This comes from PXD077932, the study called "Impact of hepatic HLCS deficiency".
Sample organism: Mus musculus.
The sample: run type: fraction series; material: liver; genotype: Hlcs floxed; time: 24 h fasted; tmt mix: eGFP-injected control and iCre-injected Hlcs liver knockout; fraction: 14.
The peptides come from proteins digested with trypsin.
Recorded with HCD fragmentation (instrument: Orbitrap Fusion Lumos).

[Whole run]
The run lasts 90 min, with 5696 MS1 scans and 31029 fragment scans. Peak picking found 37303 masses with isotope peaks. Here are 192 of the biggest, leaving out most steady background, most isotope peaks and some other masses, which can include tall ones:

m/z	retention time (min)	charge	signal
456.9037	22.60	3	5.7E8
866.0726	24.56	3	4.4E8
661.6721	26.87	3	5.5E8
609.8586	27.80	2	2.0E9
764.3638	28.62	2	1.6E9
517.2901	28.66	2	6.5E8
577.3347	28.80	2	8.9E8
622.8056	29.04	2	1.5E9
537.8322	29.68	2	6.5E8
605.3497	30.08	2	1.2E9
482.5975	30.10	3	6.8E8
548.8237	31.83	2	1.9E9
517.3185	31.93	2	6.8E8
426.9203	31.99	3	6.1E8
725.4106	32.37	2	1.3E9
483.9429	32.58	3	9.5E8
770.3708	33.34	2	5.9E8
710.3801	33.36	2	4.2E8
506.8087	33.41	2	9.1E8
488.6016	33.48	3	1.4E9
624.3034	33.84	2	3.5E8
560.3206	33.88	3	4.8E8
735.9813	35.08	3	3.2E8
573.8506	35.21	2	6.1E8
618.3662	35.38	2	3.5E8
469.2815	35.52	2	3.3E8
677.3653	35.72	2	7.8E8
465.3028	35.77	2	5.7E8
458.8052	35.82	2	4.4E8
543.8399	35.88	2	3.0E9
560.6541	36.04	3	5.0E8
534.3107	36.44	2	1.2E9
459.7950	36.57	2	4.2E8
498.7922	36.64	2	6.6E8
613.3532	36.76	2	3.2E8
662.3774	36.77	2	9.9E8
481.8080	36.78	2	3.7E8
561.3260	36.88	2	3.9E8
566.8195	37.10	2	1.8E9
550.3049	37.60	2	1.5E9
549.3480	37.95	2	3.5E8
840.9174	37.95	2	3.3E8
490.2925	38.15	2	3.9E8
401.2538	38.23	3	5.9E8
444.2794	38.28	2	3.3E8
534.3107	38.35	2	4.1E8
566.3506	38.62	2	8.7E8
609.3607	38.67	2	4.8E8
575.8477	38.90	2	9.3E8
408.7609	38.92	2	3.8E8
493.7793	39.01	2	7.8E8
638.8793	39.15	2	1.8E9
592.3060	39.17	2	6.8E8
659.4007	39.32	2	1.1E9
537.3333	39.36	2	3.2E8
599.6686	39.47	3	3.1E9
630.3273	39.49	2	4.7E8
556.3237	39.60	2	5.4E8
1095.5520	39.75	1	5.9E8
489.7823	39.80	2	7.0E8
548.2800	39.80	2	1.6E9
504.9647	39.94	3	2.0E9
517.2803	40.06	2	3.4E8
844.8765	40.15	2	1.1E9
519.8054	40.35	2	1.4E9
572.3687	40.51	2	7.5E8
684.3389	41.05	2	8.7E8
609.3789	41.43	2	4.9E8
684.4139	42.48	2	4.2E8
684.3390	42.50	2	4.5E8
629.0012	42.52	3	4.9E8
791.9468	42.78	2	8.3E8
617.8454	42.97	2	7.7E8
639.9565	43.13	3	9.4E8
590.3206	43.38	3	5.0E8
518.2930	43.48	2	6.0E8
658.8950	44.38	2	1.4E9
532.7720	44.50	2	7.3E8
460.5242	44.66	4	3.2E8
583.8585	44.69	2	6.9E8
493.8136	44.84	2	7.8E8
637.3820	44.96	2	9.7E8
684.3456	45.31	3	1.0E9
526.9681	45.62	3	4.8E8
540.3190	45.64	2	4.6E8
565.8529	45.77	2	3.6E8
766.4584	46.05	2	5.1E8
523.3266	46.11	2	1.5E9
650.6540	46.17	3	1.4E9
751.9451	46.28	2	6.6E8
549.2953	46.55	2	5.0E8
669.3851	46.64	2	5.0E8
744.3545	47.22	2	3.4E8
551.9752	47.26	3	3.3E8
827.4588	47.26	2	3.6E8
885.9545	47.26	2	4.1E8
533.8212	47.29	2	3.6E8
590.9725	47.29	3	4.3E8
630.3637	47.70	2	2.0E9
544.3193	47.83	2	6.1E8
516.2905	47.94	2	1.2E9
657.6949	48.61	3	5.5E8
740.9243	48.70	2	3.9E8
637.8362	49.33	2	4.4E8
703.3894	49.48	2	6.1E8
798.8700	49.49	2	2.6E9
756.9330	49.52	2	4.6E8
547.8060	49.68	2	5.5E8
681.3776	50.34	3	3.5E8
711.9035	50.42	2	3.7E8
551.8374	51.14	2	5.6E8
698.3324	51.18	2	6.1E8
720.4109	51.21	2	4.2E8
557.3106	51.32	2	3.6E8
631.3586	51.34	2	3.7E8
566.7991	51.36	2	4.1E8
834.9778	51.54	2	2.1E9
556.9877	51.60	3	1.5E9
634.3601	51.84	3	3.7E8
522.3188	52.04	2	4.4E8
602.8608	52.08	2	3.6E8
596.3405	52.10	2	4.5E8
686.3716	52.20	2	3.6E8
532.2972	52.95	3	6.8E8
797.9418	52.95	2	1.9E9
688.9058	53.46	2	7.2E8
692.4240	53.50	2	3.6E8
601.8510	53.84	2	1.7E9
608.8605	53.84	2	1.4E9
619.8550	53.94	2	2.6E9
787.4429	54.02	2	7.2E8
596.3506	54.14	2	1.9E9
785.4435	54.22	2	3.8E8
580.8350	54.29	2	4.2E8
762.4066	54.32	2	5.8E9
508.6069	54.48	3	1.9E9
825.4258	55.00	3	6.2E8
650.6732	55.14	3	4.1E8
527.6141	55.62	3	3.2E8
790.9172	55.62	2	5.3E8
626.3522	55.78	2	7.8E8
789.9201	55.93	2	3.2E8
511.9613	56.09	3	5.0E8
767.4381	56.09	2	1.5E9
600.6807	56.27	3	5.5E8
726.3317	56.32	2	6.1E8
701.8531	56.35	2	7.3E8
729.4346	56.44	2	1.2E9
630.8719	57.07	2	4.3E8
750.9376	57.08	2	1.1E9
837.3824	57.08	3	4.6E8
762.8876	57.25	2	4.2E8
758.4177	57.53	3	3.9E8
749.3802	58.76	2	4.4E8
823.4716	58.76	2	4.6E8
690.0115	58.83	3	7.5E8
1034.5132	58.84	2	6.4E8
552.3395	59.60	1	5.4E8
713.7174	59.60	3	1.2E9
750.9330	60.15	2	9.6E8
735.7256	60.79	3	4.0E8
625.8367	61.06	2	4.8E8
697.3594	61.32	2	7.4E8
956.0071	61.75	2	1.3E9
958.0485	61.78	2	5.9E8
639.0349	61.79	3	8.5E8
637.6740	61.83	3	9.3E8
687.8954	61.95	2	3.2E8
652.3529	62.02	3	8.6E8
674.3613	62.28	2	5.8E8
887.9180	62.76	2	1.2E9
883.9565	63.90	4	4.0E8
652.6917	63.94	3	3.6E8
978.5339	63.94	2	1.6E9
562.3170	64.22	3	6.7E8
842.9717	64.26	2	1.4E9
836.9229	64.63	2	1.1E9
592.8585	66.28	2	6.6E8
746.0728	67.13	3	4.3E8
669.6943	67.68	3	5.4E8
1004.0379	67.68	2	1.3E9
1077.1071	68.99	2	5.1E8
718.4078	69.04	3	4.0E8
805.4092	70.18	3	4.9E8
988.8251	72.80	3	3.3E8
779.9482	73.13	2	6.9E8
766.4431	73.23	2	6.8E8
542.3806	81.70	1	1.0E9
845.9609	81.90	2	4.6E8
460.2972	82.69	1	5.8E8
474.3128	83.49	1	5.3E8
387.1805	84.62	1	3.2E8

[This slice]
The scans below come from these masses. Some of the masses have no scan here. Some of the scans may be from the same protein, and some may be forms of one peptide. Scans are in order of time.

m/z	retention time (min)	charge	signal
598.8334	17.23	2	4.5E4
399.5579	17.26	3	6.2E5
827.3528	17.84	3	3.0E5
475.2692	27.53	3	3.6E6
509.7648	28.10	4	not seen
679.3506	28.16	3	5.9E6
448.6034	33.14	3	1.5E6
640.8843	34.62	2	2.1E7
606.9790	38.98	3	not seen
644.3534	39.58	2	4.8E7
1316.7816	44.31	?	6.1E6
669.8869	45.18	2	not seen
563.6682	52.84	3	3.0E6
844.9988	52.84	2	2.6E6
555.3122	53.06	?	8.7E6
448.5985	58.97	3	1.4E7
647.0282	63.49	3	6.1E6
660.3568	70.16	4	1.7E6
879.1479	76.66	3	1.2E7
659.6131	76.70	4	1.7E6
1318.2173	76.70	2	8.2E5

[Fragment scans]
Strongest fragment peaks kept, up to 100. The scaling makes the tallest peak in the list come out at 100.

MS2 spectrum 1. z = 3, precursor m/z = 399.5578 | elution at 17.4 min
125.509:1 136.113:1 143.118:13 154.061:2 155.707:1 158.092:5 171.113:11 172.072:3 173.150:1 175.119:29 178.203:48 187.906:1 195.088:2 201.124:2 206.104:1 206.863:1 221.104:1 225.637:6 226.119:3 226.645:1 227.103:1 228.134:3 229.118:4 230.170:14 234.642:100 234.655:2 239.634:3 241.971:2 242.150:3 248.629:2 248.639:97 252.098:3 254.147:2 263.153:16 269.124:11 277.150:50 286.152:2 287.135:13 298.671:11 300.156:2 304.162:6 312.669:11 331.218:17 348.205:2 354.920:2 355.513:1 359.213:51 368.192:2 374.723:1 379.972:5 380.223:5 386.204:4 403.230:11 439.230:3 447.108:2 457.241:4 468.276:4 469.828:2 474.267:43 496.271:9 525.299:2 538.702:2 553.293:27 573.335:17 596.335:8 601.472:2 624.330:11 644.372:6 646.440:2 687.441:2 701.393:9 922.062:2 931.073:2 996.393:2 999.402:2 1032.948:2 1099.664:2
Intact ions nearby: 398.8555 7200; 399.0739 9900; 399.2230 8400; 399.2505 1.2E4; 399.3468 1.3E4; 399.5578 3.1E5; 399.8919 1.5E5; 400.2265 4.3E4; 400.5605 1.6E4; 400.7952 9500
What each peak is: 175.119 [y1 +R], 304.162 [y2 +E], 403.230 [y3 +V], 474.267 [y4 +A], 573.335 [y5 +V], 644.372 [y6 +A], 701.393 [y7 +G], 359.213 [b1 +[+229.1629]-E], 496.271 [b2 +H], 248.639 [b2++], 553.293 [b3 +G], 277.150 [b3++], 624.330 [b4 +A], 312.669 [b4++], 158.092 [y1-NH3], 286.152 [y2-H2O], 287.135 [y2-NH3], 386.204 [y3-NH3], 457.241 [y4-NH3], 239.634 [b2-H2O++], 331.218 [a1], 468.276 [a2], 525.299 [a3], 596.335 [a4], 143.118 [internal AV-CO], 171.113 [internal AV], 195.088 [internal HG], 201.124 [internal VE-CO], 228.134 [internal GAV], 229.118 [internal VE], 242.150 [internal AVA], 300.156 [internal AVE], 230.170 [tag ion]
Leading candidate: [+229.1629]-EHGAVAVER, probability 0.99
Protein: NSFL1 cofactor p47 (Nsfl1c, Q9CZ44)

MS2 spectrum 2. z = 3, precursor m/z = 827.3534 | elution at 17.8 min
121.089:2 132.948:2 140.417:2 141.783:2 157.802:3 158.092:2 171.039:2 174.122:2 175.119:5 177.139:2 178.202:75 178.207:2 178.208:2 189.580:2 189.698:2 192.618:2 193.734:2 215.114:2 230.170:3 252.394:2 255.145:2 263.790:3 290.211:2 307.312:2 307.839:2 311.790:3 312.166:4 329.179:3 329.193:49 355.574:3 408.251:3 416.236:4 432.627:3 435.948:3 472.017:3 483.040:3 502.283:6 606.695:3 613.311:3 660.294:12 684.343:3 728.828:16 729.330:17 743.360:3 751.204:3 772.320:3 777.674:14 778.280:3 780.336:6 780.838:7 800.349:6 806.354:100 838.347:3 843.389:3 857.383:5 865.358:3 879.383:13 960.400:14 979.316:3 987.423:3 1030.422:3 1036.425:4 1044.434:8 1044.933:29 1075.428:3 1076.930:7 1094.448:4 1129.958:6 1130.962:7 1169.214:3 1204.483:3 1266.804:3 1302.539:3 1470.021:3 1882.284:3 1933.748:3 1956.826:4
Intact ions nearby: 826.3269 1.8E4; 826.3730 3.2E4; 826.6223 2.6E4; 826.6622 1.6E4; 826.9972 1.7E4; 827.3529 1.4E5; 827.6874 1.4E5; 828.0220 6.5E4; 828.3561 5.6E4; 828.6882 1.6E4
What each peak is: 175.119 [y1 +R], 329.193 [y3 +GP], 660.294 [y6 +SED], 960.400 [y9 +GQD], 1075.428 [y10 +D], 780.336 [y14++], 416.236 [b2 +[+229.1629]-GE], 806.354 [b5 +NM[+15.9949]E], 158.092 [y1-NH3], 255.145 [y2-NH3], 312.166 [y3-NH3], 1933.748 [y17-NH3], 613.311 [b4-CH4SO], 857.383 [b6-CH4SO], 502.283 [a3], 230.170 [tag ion], 780.838 [y14++ isotope]
Leading candidate: [+229.1629]-GENM[+15.9949]EDRAQEDGQDSEDGPR, probability 0.90
Protein: Hepatoma-derived growth factor-related protein 2 (Hdgfl2, Q3UMU9)

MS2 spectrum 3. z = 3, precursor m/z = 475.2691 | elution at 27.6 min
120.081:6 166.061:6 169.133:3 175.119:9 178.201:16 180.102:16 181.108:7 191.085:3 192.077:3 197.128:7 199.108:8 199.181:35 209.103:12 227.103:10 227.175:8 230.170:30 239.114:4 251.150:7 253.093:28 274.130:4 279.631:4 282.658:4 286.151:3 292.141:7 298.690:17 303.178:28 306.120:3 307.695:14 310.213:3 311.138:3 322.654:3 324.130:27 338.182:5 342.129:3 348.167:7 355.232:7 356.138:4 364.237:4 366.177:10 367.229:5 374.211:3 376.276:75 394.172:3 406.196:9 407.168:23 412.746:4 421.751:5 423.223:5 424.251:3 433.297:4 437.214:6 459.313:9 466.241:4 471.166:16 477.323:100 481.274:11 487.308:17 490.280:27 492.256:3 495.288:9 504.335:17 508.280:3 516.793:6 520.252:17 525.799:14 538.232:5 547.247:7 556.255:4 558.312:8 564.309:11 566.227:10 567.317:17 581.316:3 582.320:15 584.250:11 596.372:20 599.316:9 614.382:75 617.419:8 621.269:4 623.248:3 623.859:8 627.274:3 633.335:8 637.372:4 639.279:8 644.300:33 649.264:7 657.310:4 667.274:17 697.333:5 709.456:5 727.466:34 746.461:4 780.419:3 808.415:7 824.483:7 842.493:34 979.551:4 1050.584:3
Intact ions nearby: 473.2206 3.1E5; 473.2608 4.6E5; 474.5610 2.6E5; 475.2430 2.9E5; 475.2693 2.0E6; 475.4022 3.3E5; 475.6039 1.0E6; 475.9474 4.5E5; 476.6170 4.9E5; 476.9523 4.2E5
What each peak is: 376.276 [y1 +K[+229.1629]], 477.323 [y2 +T], 614.382 [y3 +H], 307.695 [y3++], 727.466 [y4 +I], 364.237 [y4++], 842.493 [y5 +D], 421.751 [y5++], 979.551 [y6 +H], 490.280 [y6++], 1050.584 [y7 +A], 525.799 [y7++], 599.316 [y8++ +M[+15.9949]], 227.175 [b2 +IL], 374.211 [b3 +M[+15.9949]], 697.333 [b6 +AHD], 459.313 [y2-H2O], 596.372 [y3-H2O], 298.690 [y3-H2O++], 709.456 [y4-H2O], 355.232 [y4-H2O++], 824.483 [y5-H2O], 412.746 [y5-H2O++], 481.274 [y6-H2O++], 516.793 [y7-H2O++], 567.317 [y8-CH4SO++], 310.213 [b3-CH4SO], 633.335 [b6-CH4SO], 199.181 [a2], 181.108 [internal AH-CO], 209.103 [internal AH], 239.114 [internal HT], 251.150 [internal IH], 253.093 [internal HD], 324.130 [internal AHD], 356.138 [internal M[+15.9949]AH], 366.177 [internal HDI], 437.214 [internal AHDI], 471.166 [internal M[+15.9949]AHD], 230.170 [tag ion]
Leading candidate: ILM[+15.9949]AHDIHTK[+229.1629], probability 0.99
Protein: N-acetyltaurine hydrolase (Pter, Q60866)

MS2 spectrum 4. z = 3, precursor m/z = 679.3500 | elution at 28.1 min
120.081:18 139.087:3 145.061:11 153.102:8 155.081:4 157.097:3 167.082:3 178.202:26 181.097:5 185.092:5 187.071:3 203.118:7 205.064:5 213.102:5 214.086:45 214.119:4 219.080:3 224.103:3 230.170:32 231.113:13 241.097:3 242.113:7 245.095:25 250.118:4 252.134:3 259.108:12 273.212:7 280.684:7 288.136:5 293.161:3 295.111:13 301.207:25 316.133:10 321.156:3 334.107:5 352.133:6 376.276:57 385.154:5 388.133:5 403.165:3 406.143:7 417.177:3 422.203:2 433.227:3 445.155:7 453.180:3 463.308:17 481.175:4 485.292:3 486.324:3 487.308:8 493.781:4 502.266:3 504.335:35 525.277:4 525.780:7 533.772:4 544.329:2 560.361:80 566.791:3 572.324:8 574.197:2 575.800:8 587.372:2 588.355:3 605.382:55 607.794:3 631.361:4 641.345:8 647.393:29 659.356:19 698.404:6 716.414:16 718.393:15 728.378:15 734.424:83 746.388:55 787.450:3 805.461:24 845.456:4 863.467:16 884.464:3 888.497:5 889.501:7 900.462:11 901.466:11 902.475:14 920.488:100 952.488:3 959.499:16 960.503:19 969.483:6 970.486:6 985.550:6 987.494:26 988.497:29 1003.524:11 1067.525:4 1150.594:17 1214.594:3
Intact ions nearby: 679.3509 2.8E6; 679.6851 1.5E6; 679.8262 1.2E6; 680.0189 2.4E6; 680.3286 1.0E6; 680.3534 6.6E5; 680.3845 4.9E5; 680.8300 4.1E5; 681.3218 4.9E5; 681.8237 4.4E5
What each peak is: 376.276 [y1 +K[+229.1629]], 463.308 [y2 +S], 560.361 [y3 +P], 280.684 [y3++], 647.393 [y4 +S], 734.424 [y5 +S], 805.461 [y6 +A], 952.488 [y7 +M[+15.9949]], 525.277 [y8++ +P], 301.207 [b1 +[+229.1629]-A], 485.292 [b3 +PS], 572.324 [b4 +S], 659.356 [b5 +S], 746.388 [b6 +S], 900.462 [b8 +PG], 987.494 [b9 +S], 716.414 [y5-H2O], 787.450 [y6-H2O], 888.497 [y7-CH4SO], 985.550 [y8-CH4SO], 641.345 [b5-H2O], 728.378 [b6-H2O], 969.483 [b9-H2O], 273.212 [a1], 544.329 [a4], 631.361 [a5], 718.393 [a6], 959.499 [a9], 224.103 [internal SPG-H2O], 242.113 [internal SPG], 316.133 [internal PM[+15.9949]A], 403.165 [internal SPM[+15.9949]A], 230.170 [tag ion], 901.466 [b8 isotope], 970.486 [b9-H2O isotope], 988.497 [b9 isotope]
Leading candidate: [+229.1629]-APSSSSPGSPM[+15.9949]ASSPSK[+229.1629], probability 0.99
Protein: Golgi-specific brefeldin A-resistance guanine nucleotide exchange factor 1 (Gbf1, Q6DFZ1)

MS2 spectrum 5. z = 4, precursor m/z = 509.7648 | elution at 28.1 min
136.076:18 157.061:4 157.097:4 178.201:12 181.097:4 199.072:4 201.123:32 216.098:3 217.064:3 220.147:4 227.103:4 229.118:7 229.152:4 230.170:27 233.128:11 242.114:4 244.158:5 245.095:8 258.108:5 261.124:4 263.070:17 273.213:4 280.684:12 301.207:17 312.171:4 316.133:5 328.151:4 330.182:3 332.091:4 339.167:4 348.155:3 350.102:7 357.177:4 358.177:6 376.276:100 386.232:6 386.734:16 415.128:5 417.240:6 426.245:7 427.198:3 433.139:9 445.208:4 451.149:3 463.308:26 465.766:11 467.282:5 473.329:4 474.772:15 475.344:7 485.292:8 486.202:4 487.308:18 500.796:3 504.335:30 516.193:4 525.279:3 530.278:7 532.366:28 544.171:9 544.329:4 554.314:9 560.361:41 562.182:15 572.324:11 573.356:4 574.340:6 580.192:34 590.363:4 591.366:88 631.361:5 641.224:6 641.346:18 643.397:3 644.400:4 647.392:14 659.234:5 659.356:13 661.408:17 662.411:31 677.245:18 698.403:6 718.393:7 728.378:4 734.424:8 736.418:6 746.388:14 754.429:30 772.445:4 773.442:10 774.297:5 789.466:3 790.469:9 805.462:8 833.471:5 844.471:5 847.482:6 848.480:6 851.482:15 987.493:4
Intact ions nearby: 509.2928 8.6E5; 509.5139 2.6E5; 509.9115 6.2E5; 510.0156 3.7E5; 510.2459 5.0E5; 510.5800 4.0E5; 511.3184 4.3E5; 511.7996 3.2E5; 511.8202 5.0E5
The same neutral mass as scan 4, in a different charge state and at about the same time. The peaks in common include scan 4's y1, y2, y3, y3++, y4, y5, y6 and y8++.
What each peak is: 376.276 [y1 +K[+229.1629]], 463.308 [y2 +S], 560.361 [y3 +P], 280.684 [y3++], 647.392 [y4 +S], 734.424 [y5 +S], 805.462 [y6 +A], 525.279 [y8++ +PM[+15.9949]], 301.207 [b1 +[+229.1629]-A], 485.292 [b3 +PS], 572.324 [b4 +S], 659.356 [b5 +S], 746.388 [b6 +S], 987.493 [b9 +PGS], 467.282 [b3-H2O], 554.314 [b4-H2O], 641.346 [b5-H2O], 728.378 [b6-H2O], 273.213 [a1], 544.329 [a4], 631.361 [a5], 718.393 [a6], 242.114 [internal SPG], 316.133 [internal PM[+15.9949]A], 339.167 [internal PGSP], 486.202 [internal PGSPM[+15.9949]], 230.170 [tag ion]
Leading candidate: [+229.1629]-APSSSSPGSPM[+15.9949]ASSPSK[+229.1629], probability 0.99
Protein: Golgi-specific brefeldin A-resistance guanine nucleotide exchange factor 1 (Gbf1, Q6DFZ1)

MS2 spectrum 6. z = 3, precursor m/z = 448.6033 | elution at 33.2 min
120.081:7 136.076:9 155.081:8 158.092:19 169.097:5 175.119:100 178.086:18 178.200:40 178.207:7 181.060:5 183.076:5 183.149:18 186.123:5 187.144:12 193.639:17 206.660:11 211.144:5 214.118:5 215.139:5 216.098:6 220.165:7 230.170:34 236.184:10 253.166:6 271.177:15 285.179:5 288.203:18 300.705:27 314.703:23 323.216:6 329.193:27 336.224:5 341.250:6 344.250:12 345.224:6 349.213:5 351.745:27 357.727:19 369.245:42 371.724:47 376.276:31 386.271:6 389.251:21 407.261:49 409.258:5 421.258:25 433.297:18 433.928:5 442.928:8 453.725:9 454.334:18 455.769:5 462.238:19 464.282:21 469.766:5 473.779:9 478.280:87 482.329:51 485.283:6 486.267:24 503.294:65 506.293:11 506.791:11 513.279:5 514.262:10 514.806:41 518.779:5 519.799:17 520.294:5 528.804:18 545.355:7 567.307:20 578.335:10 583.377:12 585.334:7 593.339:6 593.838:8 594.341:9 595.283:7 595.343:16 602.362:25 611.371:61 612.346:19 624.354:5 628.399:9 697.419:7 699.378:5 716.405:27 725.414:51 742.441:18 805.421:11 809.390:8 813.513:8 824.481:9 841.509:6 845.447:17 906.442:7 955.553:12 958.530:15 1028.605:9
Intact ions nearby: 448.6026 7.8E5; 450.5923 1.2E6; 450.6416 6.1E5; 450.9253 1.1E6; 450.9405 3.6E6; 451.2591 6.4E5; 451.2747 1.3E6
What each peak is: 175.119 [y1 +R], 288.203 [y2 +L], 389.251 [y3 +T], 503.294 [y4 +N], 602.362 [y5 +V], 716.405 [y6 +N], 845.447 [y7 +E], 958.530 [y8 +L], 386.271 [b1 +[+229.1629]-R], 193.639 [b1++], 628.399 [b3 +LE], 314.703 [b3++], 742.441 [b4 +N], 371.724 [b4++], 841.509 [b5 +V], 421.258 [b5++], 955.553 [b6 +N], 478.280 [b6++], 528.804 [b7++ +T], 158.092 [y1-NH3], 271.177 [y2-NH3], 186.123 [y3-H2O++], 485.283 [y4-H2O], 486.267 [y4-NH3], 585.334 [y5-NH3], 699.378 [y6-NH3], 482.329 [b2-NH3], 611.371 [b3-NH3], 725.414 [b4-NH3], 824.481 [b5-NH3], 469.766 [b6-NH3++], 519.799 [b7-H2O++], 520.294 [b7-NH3++], 813.513 [a5], 442.928 [prec-NH3+++], 187.144 [internal TL-CO], 214.118 [internal NV], 215.139 [internal TL], 216.098 [internal NT], 230.170 [tag ion]
Leading candidate: [+229.1629]-RLENVNTLR, probability 0.99
Protein: NEDD8 ultimate buster 1 (Nub1, P54729)

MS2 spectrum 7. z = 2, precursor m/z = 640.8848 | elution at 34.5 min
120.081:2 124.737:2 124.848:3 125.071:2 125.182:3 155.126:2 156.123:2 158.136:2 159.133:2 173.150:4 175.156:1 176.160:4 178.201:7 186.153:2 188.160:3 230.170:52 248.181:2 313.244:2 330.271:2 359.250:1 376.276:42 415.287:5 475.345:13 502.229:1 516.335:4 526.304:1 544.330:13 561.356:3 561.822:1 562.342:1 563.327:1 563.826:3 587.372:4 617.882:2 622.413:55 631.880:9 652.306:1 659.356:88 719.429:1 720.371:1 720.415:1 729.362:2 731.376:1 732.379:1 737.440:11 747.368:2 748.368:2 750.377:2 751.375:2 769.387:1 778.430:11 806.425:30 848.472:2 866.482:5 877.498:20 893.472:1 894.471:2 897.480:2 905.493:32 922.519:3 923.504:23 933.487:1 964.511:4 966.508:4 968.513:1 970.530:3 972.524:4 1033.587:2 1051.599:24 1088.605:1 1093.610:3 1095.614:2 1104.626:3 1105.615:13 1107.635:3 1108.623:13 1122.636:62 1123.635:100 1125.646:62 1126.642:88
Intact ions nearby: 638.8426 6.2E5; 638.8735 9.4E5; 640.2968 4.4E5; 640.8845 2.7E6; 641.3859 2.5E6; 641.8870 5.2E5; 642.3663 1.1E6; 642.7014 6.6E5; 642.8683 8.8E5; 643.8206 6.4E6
What each peak is: 376.276 [y1 +K[+229.1629]], 475.345 [y2 +V], 622.413 [y3 +F], 737.440 [y4 +D], 866.482 [y5 +E], 923.504 [y6 +G], 415.287 [b2 +K[+229.1629]G], 544.330 [b3 +E], 659.356 [b4 +D], 806.425 [b5 +F], 905.493 [b6 +V], 359.250 [y1-NH3], 719.429 [y4-H2O], 720.415 [y4-NH3], 848.472 [y5-H2O], 330.271 [a1], 516.335 [a3], 778.430 [a5], 877.498 [a6], 631.880 [prec-H2O++], 120.081 [Imm-F], 230.170 [tag ion]
Leading candidate: K[+229.1629]GEDFVK[+229.1629], probability 0.60; or [+229.1629]-KGEDFVK[+229.1629], probability 0.30
Localization is not certain.
Protein: Malate dehydrogenase, mitochondrial (Mdh2, P08249)

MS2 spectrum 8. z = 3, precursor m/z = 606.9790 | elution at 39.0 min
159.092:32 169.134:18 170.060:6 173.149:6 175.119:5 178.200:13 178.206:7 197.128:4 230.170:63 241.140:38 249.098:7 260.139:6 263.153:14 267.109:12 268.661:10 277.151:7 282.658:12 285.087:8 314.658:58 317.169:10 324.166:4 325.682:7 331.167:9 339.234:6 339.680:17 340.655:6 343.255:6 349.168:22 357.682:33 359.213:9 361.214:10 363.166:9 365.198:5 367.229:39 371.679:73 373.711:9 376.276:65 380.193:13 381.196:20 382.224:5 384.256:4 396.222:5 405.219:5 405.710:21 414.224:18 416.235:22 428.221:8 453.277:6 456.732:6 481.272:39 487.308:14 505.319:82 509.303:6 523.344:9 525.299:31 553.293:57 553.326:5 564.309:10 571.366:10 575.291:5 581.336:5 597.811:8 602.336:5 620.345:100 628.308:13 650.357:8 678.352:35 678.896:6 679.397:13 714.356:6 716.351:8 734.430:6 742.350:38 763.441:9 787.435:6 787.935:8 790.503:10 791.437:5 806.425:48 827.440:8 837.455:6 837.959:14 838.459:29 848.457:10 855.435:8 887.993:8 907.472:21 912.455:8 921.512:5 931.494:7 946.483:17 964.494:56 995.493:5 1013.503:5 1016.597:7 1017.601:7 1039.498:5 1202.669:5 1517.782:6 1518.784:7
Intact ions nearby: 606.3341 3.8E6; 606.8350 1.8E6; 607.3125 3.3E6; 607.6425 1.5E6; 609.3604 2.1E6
What each peak is: 376.276 [y1 +K[+229.1629]], 505.319 [y2 +E], 620.345 [y3 +D], 806.425 [y4 +W], 907.472 [y5 +T], 964.494 [y6 +G], 367.229 [b1 +[+229.1629]-H], 481.272 [b2 +N], 241.140 [b2++], 628.308 [b3 +M[+15.9949]], 314.658 [b3++], 742.350 [b4 +N], 371.679 [b4++], 855.435 [b5 +I], 428.221 [b5++], 912.455 [b6 +G], 456.732 [b6++], 1013.503 [b7 +T], 487.308 [y2-H2O], 602.336 [y3-H2O], 946.483 [y6-H2O], 564.309 [b3-CH4SO], 678.352 [b4-CH4SO], 363.166 [b4-NH3++], 791.437 [b5-CH4SO], 848.457 [b6-CH4SO], 995.493 [b7-H2O], 339.234 [a1], 453.277 [a2], 714.356 [a4], 827.440 [a5], 159.092 [Imm-W], 230.170 [tag ion]
Leading candidate: [+229.1629]-HNM[+15.9949]NIGTWDEK[+229.1629], probability 0.99
Protein: YTH domain-containing family protein 3 (Ythdf3, Q8BYK6)

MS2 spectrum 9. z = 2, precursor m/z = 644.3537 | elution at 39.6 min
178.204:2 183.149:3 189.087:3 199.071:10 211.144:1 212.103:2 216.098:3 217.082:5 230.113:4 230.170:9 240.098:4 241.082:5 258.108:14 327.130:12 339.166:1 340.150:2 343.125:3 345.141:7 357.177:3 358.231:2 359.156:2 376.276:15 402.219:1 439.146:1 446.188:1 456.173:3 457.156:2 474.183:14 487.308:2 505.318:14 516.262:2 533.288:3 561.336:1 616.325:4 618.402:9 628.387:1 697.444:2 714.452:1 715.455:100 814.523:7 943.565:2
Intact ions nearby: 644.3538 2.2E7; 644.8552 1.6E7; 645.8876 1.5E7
What each peak is: 376.276 [y1 +K[+229.1629]], 505.318 [y2 +E], 618.402 [y3 +L], 715.455 [y4 +P], 358.231 [y4++], 814.523 [y5 +V], 943.565 [y6 +E], 217.082 [b2 +DT], 345.141 [b3 +Q], 474.183 [b4 +E], 487.308 [y2-H2O], 697.444 [y4-H2O], 199.071 [b2-H2O], 327.130 [b3-H2O], 456.173 [b4-H2O], 457.156 [b4-NH3], 189.087 [a2], 446.188 [a4], 183.149 [internal PL-CO], 211.144 [internal PL], 212.103 [internal TQ-H2O], 230.113 [internal TQ], 240.098 [internal QE-H2O], 258.108 [internal QE], 339.166 [internal QEV-H2O], 357.177 [internal QEV], 359.156 [internal TQE], 230.170 [tag ion]
Leading candidate: DTQEVPLEK[+229.1629], probability 0.99
Protein: YTH domain-containing family protein 3 (Ythdf3, Q8BYK6) (or a close relative)

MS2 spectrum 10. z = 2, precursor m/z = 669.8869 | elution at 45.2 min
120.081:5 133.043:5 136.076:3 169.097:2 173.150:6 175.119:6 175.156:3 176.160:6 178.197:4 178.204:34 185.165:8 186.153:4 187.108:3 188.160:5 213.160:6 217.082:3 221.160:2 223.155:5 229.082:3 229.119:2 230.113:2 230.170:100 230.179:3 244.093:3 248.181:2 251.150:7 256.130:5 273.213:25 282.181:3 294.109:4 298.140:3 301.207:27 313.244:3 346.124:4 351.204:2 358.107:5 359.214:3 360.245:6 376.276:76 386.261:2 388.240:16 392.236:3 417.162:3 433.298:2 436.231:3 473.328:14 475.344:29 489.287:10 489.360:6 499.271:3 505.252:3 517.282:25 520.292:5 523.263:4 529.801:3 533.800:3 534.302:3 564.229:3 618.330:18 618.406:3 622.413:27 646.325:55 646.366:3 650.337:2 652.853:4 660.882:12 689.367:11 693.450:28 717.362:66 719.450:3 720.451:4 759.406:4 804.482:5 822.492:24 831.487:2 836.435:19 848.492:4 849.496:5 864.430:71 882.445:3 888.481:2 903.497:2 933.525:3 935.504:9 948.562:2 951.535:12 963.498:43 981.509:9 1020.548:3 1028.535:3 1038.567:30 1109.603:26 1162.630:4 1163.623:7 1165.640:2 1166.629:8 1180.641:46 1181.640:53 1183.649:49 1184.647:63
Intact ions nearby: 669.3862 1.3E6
What each peak is: 376.276 [y1 +K[+229.1629]], 475.344 [y2 +V], 622.413 [y3 +F], 693.450 [y4 +A], 822.492 [y5 +E], 951.535 [y6 +E], 1038.567 [y7 +S], 301.207 [b1 +[+229.1629]-A], 388.240 [b2 +S], 517.282 [b3 +E], 646.325 [b4 +E], 717.362 [b5 +A], 864.430 [b6 +F], 963.498 [b7 +V], 804.482 [y5-H2O], 933.525 [y6-H2O], 1020.548 [y7-H2O], 499.271 [b3-H2O], 273.213 [a1], 360.245 [a2], 489.287 [a3], 618.330 [a4], 689.367 [a5], 836.435 [a6], 935.504 [a7], 660.882 [prec-H2O++], 217.082 [internal SE], 346.124 [internal SEE], 417.162 [internal SEEA], 120.081 [Imm-F], 230.170 [tag ion]
Leading candidate: [+229.1629]-ASEEAFVK[+229.1629], probability 0.99
Protein: Clathrin light chain B (Cltb, Q6IRU5)

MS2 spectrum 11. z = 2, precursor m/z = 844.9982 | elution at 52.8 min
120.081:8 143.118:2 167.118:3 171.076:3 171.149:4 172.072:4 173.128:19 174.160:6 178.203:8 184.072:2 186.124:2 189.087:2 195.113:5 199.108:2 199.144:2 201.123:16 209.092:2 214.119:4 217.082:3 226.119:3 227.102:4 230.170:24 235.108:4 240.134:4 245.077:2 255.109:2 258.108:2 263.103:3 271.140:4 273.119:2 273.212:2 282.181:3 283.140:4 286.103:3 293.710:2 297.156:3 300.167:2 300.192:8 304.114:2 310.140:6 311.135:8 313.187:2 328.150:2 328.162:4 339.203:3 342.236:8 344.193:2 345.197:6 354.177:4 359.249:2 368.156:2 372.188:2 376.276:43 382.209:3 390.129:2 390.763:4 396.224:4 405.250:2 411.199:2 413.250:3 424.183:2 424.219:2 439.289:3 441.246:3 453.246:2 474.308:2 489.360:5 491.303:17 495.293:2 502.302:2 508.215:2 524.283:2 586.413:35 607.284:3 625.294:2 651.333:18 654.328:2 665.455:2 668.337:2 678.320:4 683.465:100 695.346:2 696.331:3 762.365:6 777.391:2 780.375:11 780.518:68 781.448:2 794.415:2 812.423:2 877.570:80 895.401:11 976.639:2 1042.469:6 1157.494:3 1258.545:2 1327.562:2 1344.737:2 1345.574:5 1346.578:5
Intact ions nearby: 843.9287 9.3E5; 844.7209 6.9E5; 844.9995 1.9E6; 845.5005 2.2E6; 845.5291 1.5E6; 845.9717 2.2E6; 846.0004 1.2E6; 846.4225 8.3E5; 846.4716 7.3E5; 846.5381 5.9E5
What each peak is: 376.276 [y1 +K[+229.1629]], 489.360 [y2 +I], 586.413 [y3 +P], 683.465 [y4 +P], 780.518 [y5 +P], 877.570 [y6 +P], 976.639 [y7 +V], 172.072 [b2 +GN], 271.140 [b3 +V], 328.162 [b4 +G], 441.246 [b5 +I], 812.423 [b10], 359.249 [y1-NH3], 665.455 [y4-H2O], 311.135 [b4-NH3], 424.219 [b5-NH3], 625.294 [b8-NH3], 695.346 [b9-H2O], 696.331 [b9-NH3], 794.415 [b10-H2O], 300.167 [a4], 413.250 [a5], 167.118 [internal PP-CO], 186.124 [internal NV-CO], 195.113 [internal PP], 214.119 [internal NV], 273.119 [internal GGSA], 405.250 [internal PPPI], 502.302 [internal PPPPI], 230.170 [tag ion]
Leading candidate: GNVGIGGSAVPPPPIK[+229.1629], probability 0.99
Protein: YTH domain-containing family protein 3 (Ythdf3, Q8BYK6)

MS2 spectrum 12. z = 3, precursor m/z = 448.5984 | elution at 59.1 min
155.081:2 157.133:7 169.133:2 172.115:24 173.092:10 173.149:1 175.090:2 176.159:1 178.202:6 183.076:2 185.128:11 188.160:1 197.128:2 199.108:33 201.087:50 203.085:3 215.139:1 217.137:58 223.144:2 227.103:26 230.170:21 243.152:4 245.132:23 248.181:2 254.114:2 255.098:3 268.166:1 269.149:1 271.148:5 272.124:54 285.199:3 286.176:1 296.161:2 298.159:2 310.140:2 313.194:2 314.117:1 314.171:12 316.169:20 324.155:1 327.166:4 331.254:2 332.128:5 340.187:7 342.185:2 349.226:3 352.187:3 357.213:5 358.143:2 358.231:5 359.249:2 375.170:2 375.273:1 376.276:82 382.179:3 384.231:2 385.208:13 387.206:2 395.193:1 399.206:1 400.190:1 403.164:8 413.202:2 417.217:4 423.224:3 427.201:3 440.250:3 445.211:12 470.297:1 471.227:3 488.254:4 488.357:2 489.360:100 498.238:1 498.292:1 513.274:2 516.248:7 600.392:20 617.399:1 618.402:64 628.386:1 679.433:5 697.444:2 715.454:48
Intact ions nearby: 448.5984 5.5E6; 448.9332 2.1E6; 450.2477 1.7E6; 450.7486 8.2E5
What each peak is: 376.276 [y1 +K[+229.1629]], 489.360 [y2 +L], 618.402 [y3 +E], 715.454 [y4 +P], 358.231 [y4++], 245.132 [b2 +MI], 316.169 [b3 +A], 445.211 [b4 +E], 516.248 [b5 +A], 359.249 [y1-NH3], 600.392 [y3-H2O], 697.444 [y4-H2O], 349.226 [y4-H2O++], 298.159 [b3-H2O], 427.201 [b4-H2O], 498.238 [b5-H2O], 217.137 [a2], 417.217 [a4], 488.254 [a5], 157.133 [internal IA-CO], 173.092 [internal AE-CO], 183.076 [internal AE-H2O], 185.128 [internal IA], 199.108 [internal PE-CO], 201.087 [internal AE], 227.103 [internal PE], 254.114 [internal AEA-H2O], 272.124 [internal AEA], 296.161 [internal IAE-H2O], 314.171 [internal IAE], 340.187 [internal IPE], 385.208 [internal IAEA], 230.170 [tag ion]
Leading candidate: MIAEAIPELK[+229.1629], probability 0.99
Protein: Malate dehydrogenase, mitochondrial (Mdh2, P08249)

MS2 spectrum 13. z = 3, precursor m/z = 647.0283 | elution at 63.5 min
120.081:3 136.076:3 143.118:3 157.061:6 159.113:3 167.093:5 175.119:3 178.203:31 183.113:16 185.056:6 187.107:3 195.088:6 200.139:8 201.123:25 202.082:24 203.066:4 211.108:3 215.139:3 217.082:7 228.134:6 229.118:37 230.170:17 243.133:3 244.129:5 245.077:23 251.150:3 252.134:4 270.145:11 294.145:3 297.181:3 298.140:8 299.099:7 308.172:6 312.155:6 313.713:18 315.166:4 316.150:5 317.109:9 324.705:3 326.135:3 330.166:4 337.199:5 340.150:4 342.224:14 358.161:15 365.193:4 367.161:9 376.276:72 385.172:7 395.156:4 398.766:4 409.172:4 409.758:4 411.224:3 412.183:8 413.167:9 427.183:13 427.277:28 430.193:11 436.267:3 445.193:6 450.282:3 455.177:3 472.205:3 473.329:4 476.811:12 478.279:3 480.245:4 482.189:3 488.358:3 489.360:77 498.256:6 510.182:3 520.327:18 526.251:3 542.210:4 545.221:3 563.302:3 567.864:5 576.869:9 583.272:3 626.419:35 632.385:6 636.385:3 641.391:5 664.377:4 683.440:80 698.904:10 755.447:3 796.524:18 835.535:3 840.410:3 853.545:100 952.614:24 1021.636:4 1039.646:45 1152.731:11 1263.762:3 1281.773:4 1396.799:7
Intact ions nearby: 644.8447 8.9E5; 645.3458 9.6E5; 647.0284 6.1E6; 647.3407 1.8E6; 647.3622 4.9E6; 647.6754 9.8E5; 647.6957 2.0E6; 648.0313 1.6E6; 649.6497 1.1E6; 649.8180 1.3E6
What each peak is: 376.276 [y1 +K[+229.1629]], 489.360 [y2 +L], 626.419 [y3 +H], 313.713 [y3++], 683.440 [y4 +G], 342.224 [y4++], 796.524 [y5 +L], 398.766 [y5++], 853.545 [y6 +G], 427.277 [y6++], 952.614 [y7 +V], 476.811 [y7++], 1039.646 [y8 +S], 520.327 [y8++], 1152.731 [y9 +L], 576.869 [y9++], 1281.773 [y10 +E], 641.391 [y10++], 1396.799 [y11 +D], 698.904 [y11++], 755.447 [y12++ +L], 229.118 [b2 +ID], 316.150 [b3 +S], 430.193 [b4 +N], 1021.636 [y8-H2O], 567.864 [y9-H2O++], 1263.762 [y10-H2O], 632.385 [y10-H2O++], 211.108 [b2-H2O], 298.140 [b3-H2O], 412.183 [b4-H2O], 413.167 [b4-NH3], 526.251 [b5-NH3], 201.123 [a2], 159.113 [internal SV-CO], 167.093 [internal GH-CO], 185.056 [internal DS-H2O], 187.107 [internal SV], 195.088 [internal GH], 200.139 [internal NL-CO], 202.082 [internal SN], 203.066 [internal DS], 215.139 [internal EL-CO], 217.082 [internal DE-CO], 228.134 [internal NL], 243.133 [internal EL], 244.129 [internal SVG], 245.077 [internal DE], 251.150 [internal HL], 299.099 [internal DSN-H2O], 308.172 [internal LGH], 312.155 [internal ELS-H2O], 315.166 [internal SNL], 317.109 [internal DSN], 330.166 [internal ELS], 340.150 [internal LDE-H2O], 358.161 [internal LDE], 365.193 [internal GLGH], 445.193 [internal DELS], 472.205 [internal NLDE], 230.170 [tag ion]
Leading candidate: IDSNLDELSVGLGHLK[+229.1629], probability 0.99
Protein: Synaptosomal-associated protein 29 (Snap29, Q9ERB0)

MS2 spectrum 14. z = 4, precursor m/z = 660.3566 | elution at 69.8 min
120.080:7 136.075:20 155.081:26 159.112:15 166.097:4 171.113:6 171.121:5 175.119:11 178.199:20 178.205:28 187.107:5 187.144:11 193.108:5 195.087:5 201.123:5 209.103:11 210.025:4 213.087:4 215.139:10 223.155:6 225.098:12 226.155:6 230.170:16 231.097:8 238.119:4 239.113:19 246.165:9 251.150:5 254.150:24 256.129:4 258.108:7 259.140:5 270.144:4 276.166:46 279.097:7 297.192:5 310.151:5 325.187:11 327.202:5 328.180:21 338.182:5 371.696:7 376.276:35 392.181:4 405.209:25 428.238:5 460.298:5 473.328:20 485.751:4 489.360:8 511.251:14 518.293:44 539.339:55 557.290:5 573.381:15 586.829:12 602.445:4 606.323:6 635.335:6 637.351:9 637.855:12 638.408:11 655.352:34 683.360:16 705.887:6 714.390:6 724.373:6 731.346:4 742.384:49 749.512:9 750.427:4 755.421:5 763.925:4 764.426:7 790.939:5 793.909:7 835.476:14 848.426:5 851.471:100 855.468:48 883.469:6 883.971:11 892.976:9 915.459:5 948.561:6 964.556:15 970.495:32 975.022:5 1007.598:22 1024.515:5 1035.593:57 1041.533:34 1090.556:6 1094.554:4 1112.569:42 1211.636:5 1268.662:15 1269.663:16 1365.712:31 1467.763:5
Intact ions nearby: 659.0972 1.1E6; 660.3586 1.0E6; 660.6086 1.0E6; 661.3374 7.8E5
What each peak is: no ion series assigned
Leading candidate: unknown

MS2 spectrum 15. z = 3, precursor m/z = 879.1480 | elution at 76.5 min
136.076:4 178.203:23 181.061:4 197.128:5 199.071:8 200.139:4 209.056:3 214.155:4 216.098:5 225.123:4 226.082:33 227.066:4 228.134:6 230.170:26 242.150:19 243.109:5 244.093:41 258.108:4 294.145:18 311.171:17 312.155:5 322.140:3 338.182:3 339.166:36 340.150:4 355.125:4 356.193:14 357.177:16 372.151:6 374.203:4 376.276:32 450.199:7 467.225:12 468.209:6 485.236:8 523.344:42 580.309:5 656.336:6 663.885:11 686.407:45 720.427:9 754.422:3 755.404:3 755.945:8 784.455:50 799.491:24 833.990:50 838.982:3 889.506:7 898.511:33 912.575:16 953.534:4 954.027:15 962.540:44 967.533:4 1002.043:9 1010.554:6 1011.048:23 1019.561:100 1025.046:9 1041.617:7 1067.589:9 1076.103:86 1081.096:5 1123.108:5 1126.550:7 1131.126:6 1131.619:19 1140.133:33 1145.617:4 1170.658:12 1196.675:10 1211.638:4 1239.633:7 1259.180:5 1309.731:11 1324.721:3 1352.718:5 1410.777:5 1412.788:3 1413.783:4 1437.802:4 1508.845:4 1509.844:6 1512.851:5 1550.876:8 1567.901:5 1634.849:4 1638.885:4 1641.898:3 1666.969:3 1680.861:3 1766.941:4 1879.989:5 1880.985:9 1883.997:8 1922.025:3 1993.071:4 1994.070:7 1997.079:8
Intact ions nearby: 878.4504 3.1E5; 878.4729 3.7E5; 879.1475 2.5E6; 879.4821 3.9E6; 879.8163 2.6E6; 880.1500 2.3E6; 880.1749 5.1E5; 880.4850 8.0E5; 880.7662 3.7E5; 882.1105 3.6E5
What each peak is: 376.276 [y1 +K[+229.1629]], 523.344 [y2 +F], 686.407 [y3 +Y], 799.491 [y4 +L], 912.575 [y5 +L], 1041.617 [y6 +E], 1170.658 [y7 +E], 663.885 [y8++ +R], 720.427 [y9++ +I], 755.945 [y10++ +A], 1567.901 [y11 +G], 784.455 [y11++], 1666.969 [y12 +V], 833.990 [y12++], 898.511 [y13++ +E], 962.540 [y14++ +Q], 1019.561 [y15++ +N], 1076.103 [y16++ +L], 1140.133 [y17++ +Q], 1196.675 [y18++ +L], 244.093 [b2 +EN], 357.177 [b3 +L], 485.236 [b4 +Q], 1309.731 [y8-NH3], 1550.876 [y11-NH3], 889.506 [y13-H2O++], 953.534 [y14-H2O++], 954.027 [y14-NH3++], 1010.554 [y15-H2O++], 1011.048 [y15-NH3++], 1067.589 [y16-NH3++], 1131.126 [y17-H2O++], 1131.619 [y17-NH3++], 226.082 [b2-H2O], 227.066 [b2-NH3], 339.166 [b3-H2O], 340.150 [b3-NH3], 467.225 [b4-H2O], 468.209 [b4-NH3], 580.309 [b5-H2O], 216.098 [a2], 200.139 [internal NL-CO], 214.155 [internal LQ-CO], 228.134 [internal NL], 242.150 [internal LQ], 243.109 [internal NQ], 258.108 [internal QE], 356.193 [internal NLQ], 372.151 [internal NQE], 136.076 [Imm-Y], 230.170 [tag ion]
Leading candidate: ENLQLNQEVGAIREELLYFK[+229.1629], probability 0.99
Protein: N-acetyltaurine hydrolase (Pter, Q60866)

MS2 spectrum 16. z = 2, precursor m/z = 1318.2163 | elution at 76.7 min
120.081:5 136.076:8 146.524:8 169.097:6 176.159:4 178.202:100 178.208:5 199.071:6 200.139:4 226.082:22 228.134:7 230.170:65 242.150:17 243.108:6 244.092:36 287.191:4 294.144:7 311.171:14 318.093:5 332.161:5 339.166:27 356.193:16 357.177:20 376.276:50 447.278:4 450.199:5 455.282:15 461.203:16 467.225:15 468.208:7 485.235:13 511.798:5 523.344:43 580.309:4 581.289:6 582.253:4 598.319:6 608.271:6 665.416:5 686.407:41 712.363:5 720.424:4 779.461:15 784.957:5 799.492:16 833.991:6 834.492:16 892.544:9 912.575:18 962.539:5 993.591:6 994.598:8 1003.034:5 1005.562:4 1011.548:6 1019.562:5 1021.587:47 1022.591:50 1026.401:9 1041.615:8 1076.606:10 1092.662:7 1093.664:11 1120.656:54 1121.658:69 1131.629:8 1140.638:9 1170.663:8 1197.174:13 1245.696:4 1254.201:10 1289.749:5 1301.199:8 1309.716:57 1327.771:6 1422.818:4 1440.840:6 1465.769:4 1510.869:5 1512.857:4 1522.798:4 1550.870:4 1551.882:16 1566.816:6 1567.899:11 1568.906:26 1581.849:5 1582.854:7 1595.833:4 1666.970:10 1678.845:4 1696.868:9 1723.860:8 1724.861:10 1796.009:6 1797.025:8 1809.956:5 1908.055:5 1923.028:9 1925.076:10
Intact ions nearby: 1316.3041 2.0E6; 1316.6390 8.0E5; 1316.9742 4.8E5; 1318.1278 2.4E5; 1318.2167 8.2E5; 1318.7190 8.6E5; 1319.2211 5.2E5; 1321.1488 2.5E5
Same neutral mass as scan 15, in a different charge state and at about the same time. Shared peaks include scan 15's y5, y6, y7, y11, y12, y12++, y14++ and y15++.
What each peak is: 376.276 [y1 +K[+229.1629]], 523.344 [y2 +F], 686.407 [y3 +Y], 799.492 [y4 +L], 912.575 [y5 +L], 1041.615 [y6 +E], 1170.663 [y7 +E], 1510.869 [y10 +AIR], 1567.899 [y11 +G], 1666.970 [y12 +V], 833.991 [y12++], 1796.009 [y13 +E], 962.539 [y14++ +Q], 1019.562 [y15++ +N], 244.092 [b2 +EN], 357.177 [b3 +L], 485.235 [b4 +Q], 598.319 [b5 +L], 712.363 [b6 +N], 1465.769 [b13], 1723.860 [b15 +EE], 1422.818 [y9-NH3], 1550.870 [y11-NH3], 1131.629 [y17-NH3++], 226.082 [b2-H2O], 339.166 [b3-H2O], 467.225 [b4-H2O], 468.208 [b4-NH3], 580.309 [b5-H2O], 581.289 [b5-NH3], 1309.716 [prec-NH3++], 228.134 [internal VGA], 242.150 [internal GAI], 356.193 [internal NLQ], 120.081 [Imm-F], 136.076 [Imm-Y], 230.170 [tag ion], 1724.861 [b15 isotope], 1797.025 [y13 isotope]
Leading candidate: ENLQLNQEVGAIREELLYFK[+229.1629], probability 0.99
Protein: N-acetyltaurine hydrolase (Pter, Q60866)

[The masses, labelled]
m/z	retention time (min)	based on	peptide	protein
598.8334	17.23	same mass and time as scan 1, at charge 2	[+229.1629]-EHGAVAVER	Nsfl1c
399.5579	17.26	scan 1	[+229.1629]-EHGAVAVER	Nsfl1c
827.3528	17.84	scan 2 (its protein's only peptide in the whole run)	[+229.1629]-GENM[+15.9949]EDRAQEDGQDSEDGPR	Hdgfl2 (rests on one peptide)
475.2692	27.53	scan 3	ILM[+15.9949]AHDIHTK[+229.1629]	Pter
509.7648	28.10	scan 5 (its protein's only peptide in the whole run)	[+229.1629]-APSSSSPGSPM[+15.9949]ASSPSK[+229.1629]	Gbf1 (rests on one peptide)
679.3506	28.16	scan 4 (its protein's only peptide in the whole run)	[+229.1629]-APSSSSPGSPM[+15.9949]ASSPSK[+229.1629]	Gbf1 (rests on one peptide)
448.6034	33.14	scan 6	[+229.1629]-RLENVNTLR	Nub1
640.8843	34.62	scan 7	K[+229.1629]GEDFVK[+229.1629] (site uncertain)	Mdh2
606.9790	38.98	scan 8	[+229.1629]-HNM[+15.9949]NIGTWDEK[+229.1629]	Ythdf3
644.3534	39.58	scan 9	DTQEVPLEK[+229.1629]	Ythdf3 (or a close relative)
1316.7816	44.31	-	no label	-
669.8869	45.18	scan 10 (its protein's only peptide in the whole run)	[+229.1629]-ASEEAFVK[+229.1629]	Cltb (rests on one peptide)
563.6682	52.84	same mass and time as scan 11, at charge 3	GNVGIGGSAVPPPPIK[+229.1629]	Ythdf3
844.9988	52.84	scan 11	GNVGIGGSAVPPPPIK[+229.1629]	Ythdf3
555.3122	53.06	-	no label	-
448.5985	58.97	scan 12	MIAEAIPELK[+229.1629]	Mdh2
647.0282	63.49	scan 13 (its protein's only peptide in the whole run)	IDSNLDELSVGLGHLK[+229.1629]	Snap29 (rests on one peptide)
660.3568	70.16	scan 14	no label	-
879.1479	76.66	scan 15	ENLQLNQEVGAIREELLYFK[+229.1629]	Pter
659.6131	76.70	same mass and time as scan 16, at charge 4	ENLQLNQEVGAIREELLYFK[+229.1629]	Pter
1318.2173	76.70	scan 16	ENLQLNQEVGAIREELLYFK[+229.1629]	Pter

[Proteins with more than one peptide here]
- Scans 3, 15 and 16: 2 peptides of N-acetyltaurine hydrolase (Pter, Q60866). These scans cover residues 69-88 and 293-302 of its 349 residues.
- Scans 7 and 12: 2 peptides of Malate dehydrogenase, mitochondrial (Mdh2, P08249). These scans cover residues 315-324 and 329-335 of its 338 residues.
- Scans 8, 9 and 11: 3 peptides of YTH domain-containing family protein 3 (Ythdf3, Q8BYK6). These scans cover residues 256-282 and 534-542 of its 585 residues. 1 of the peptides could also come from a close relative.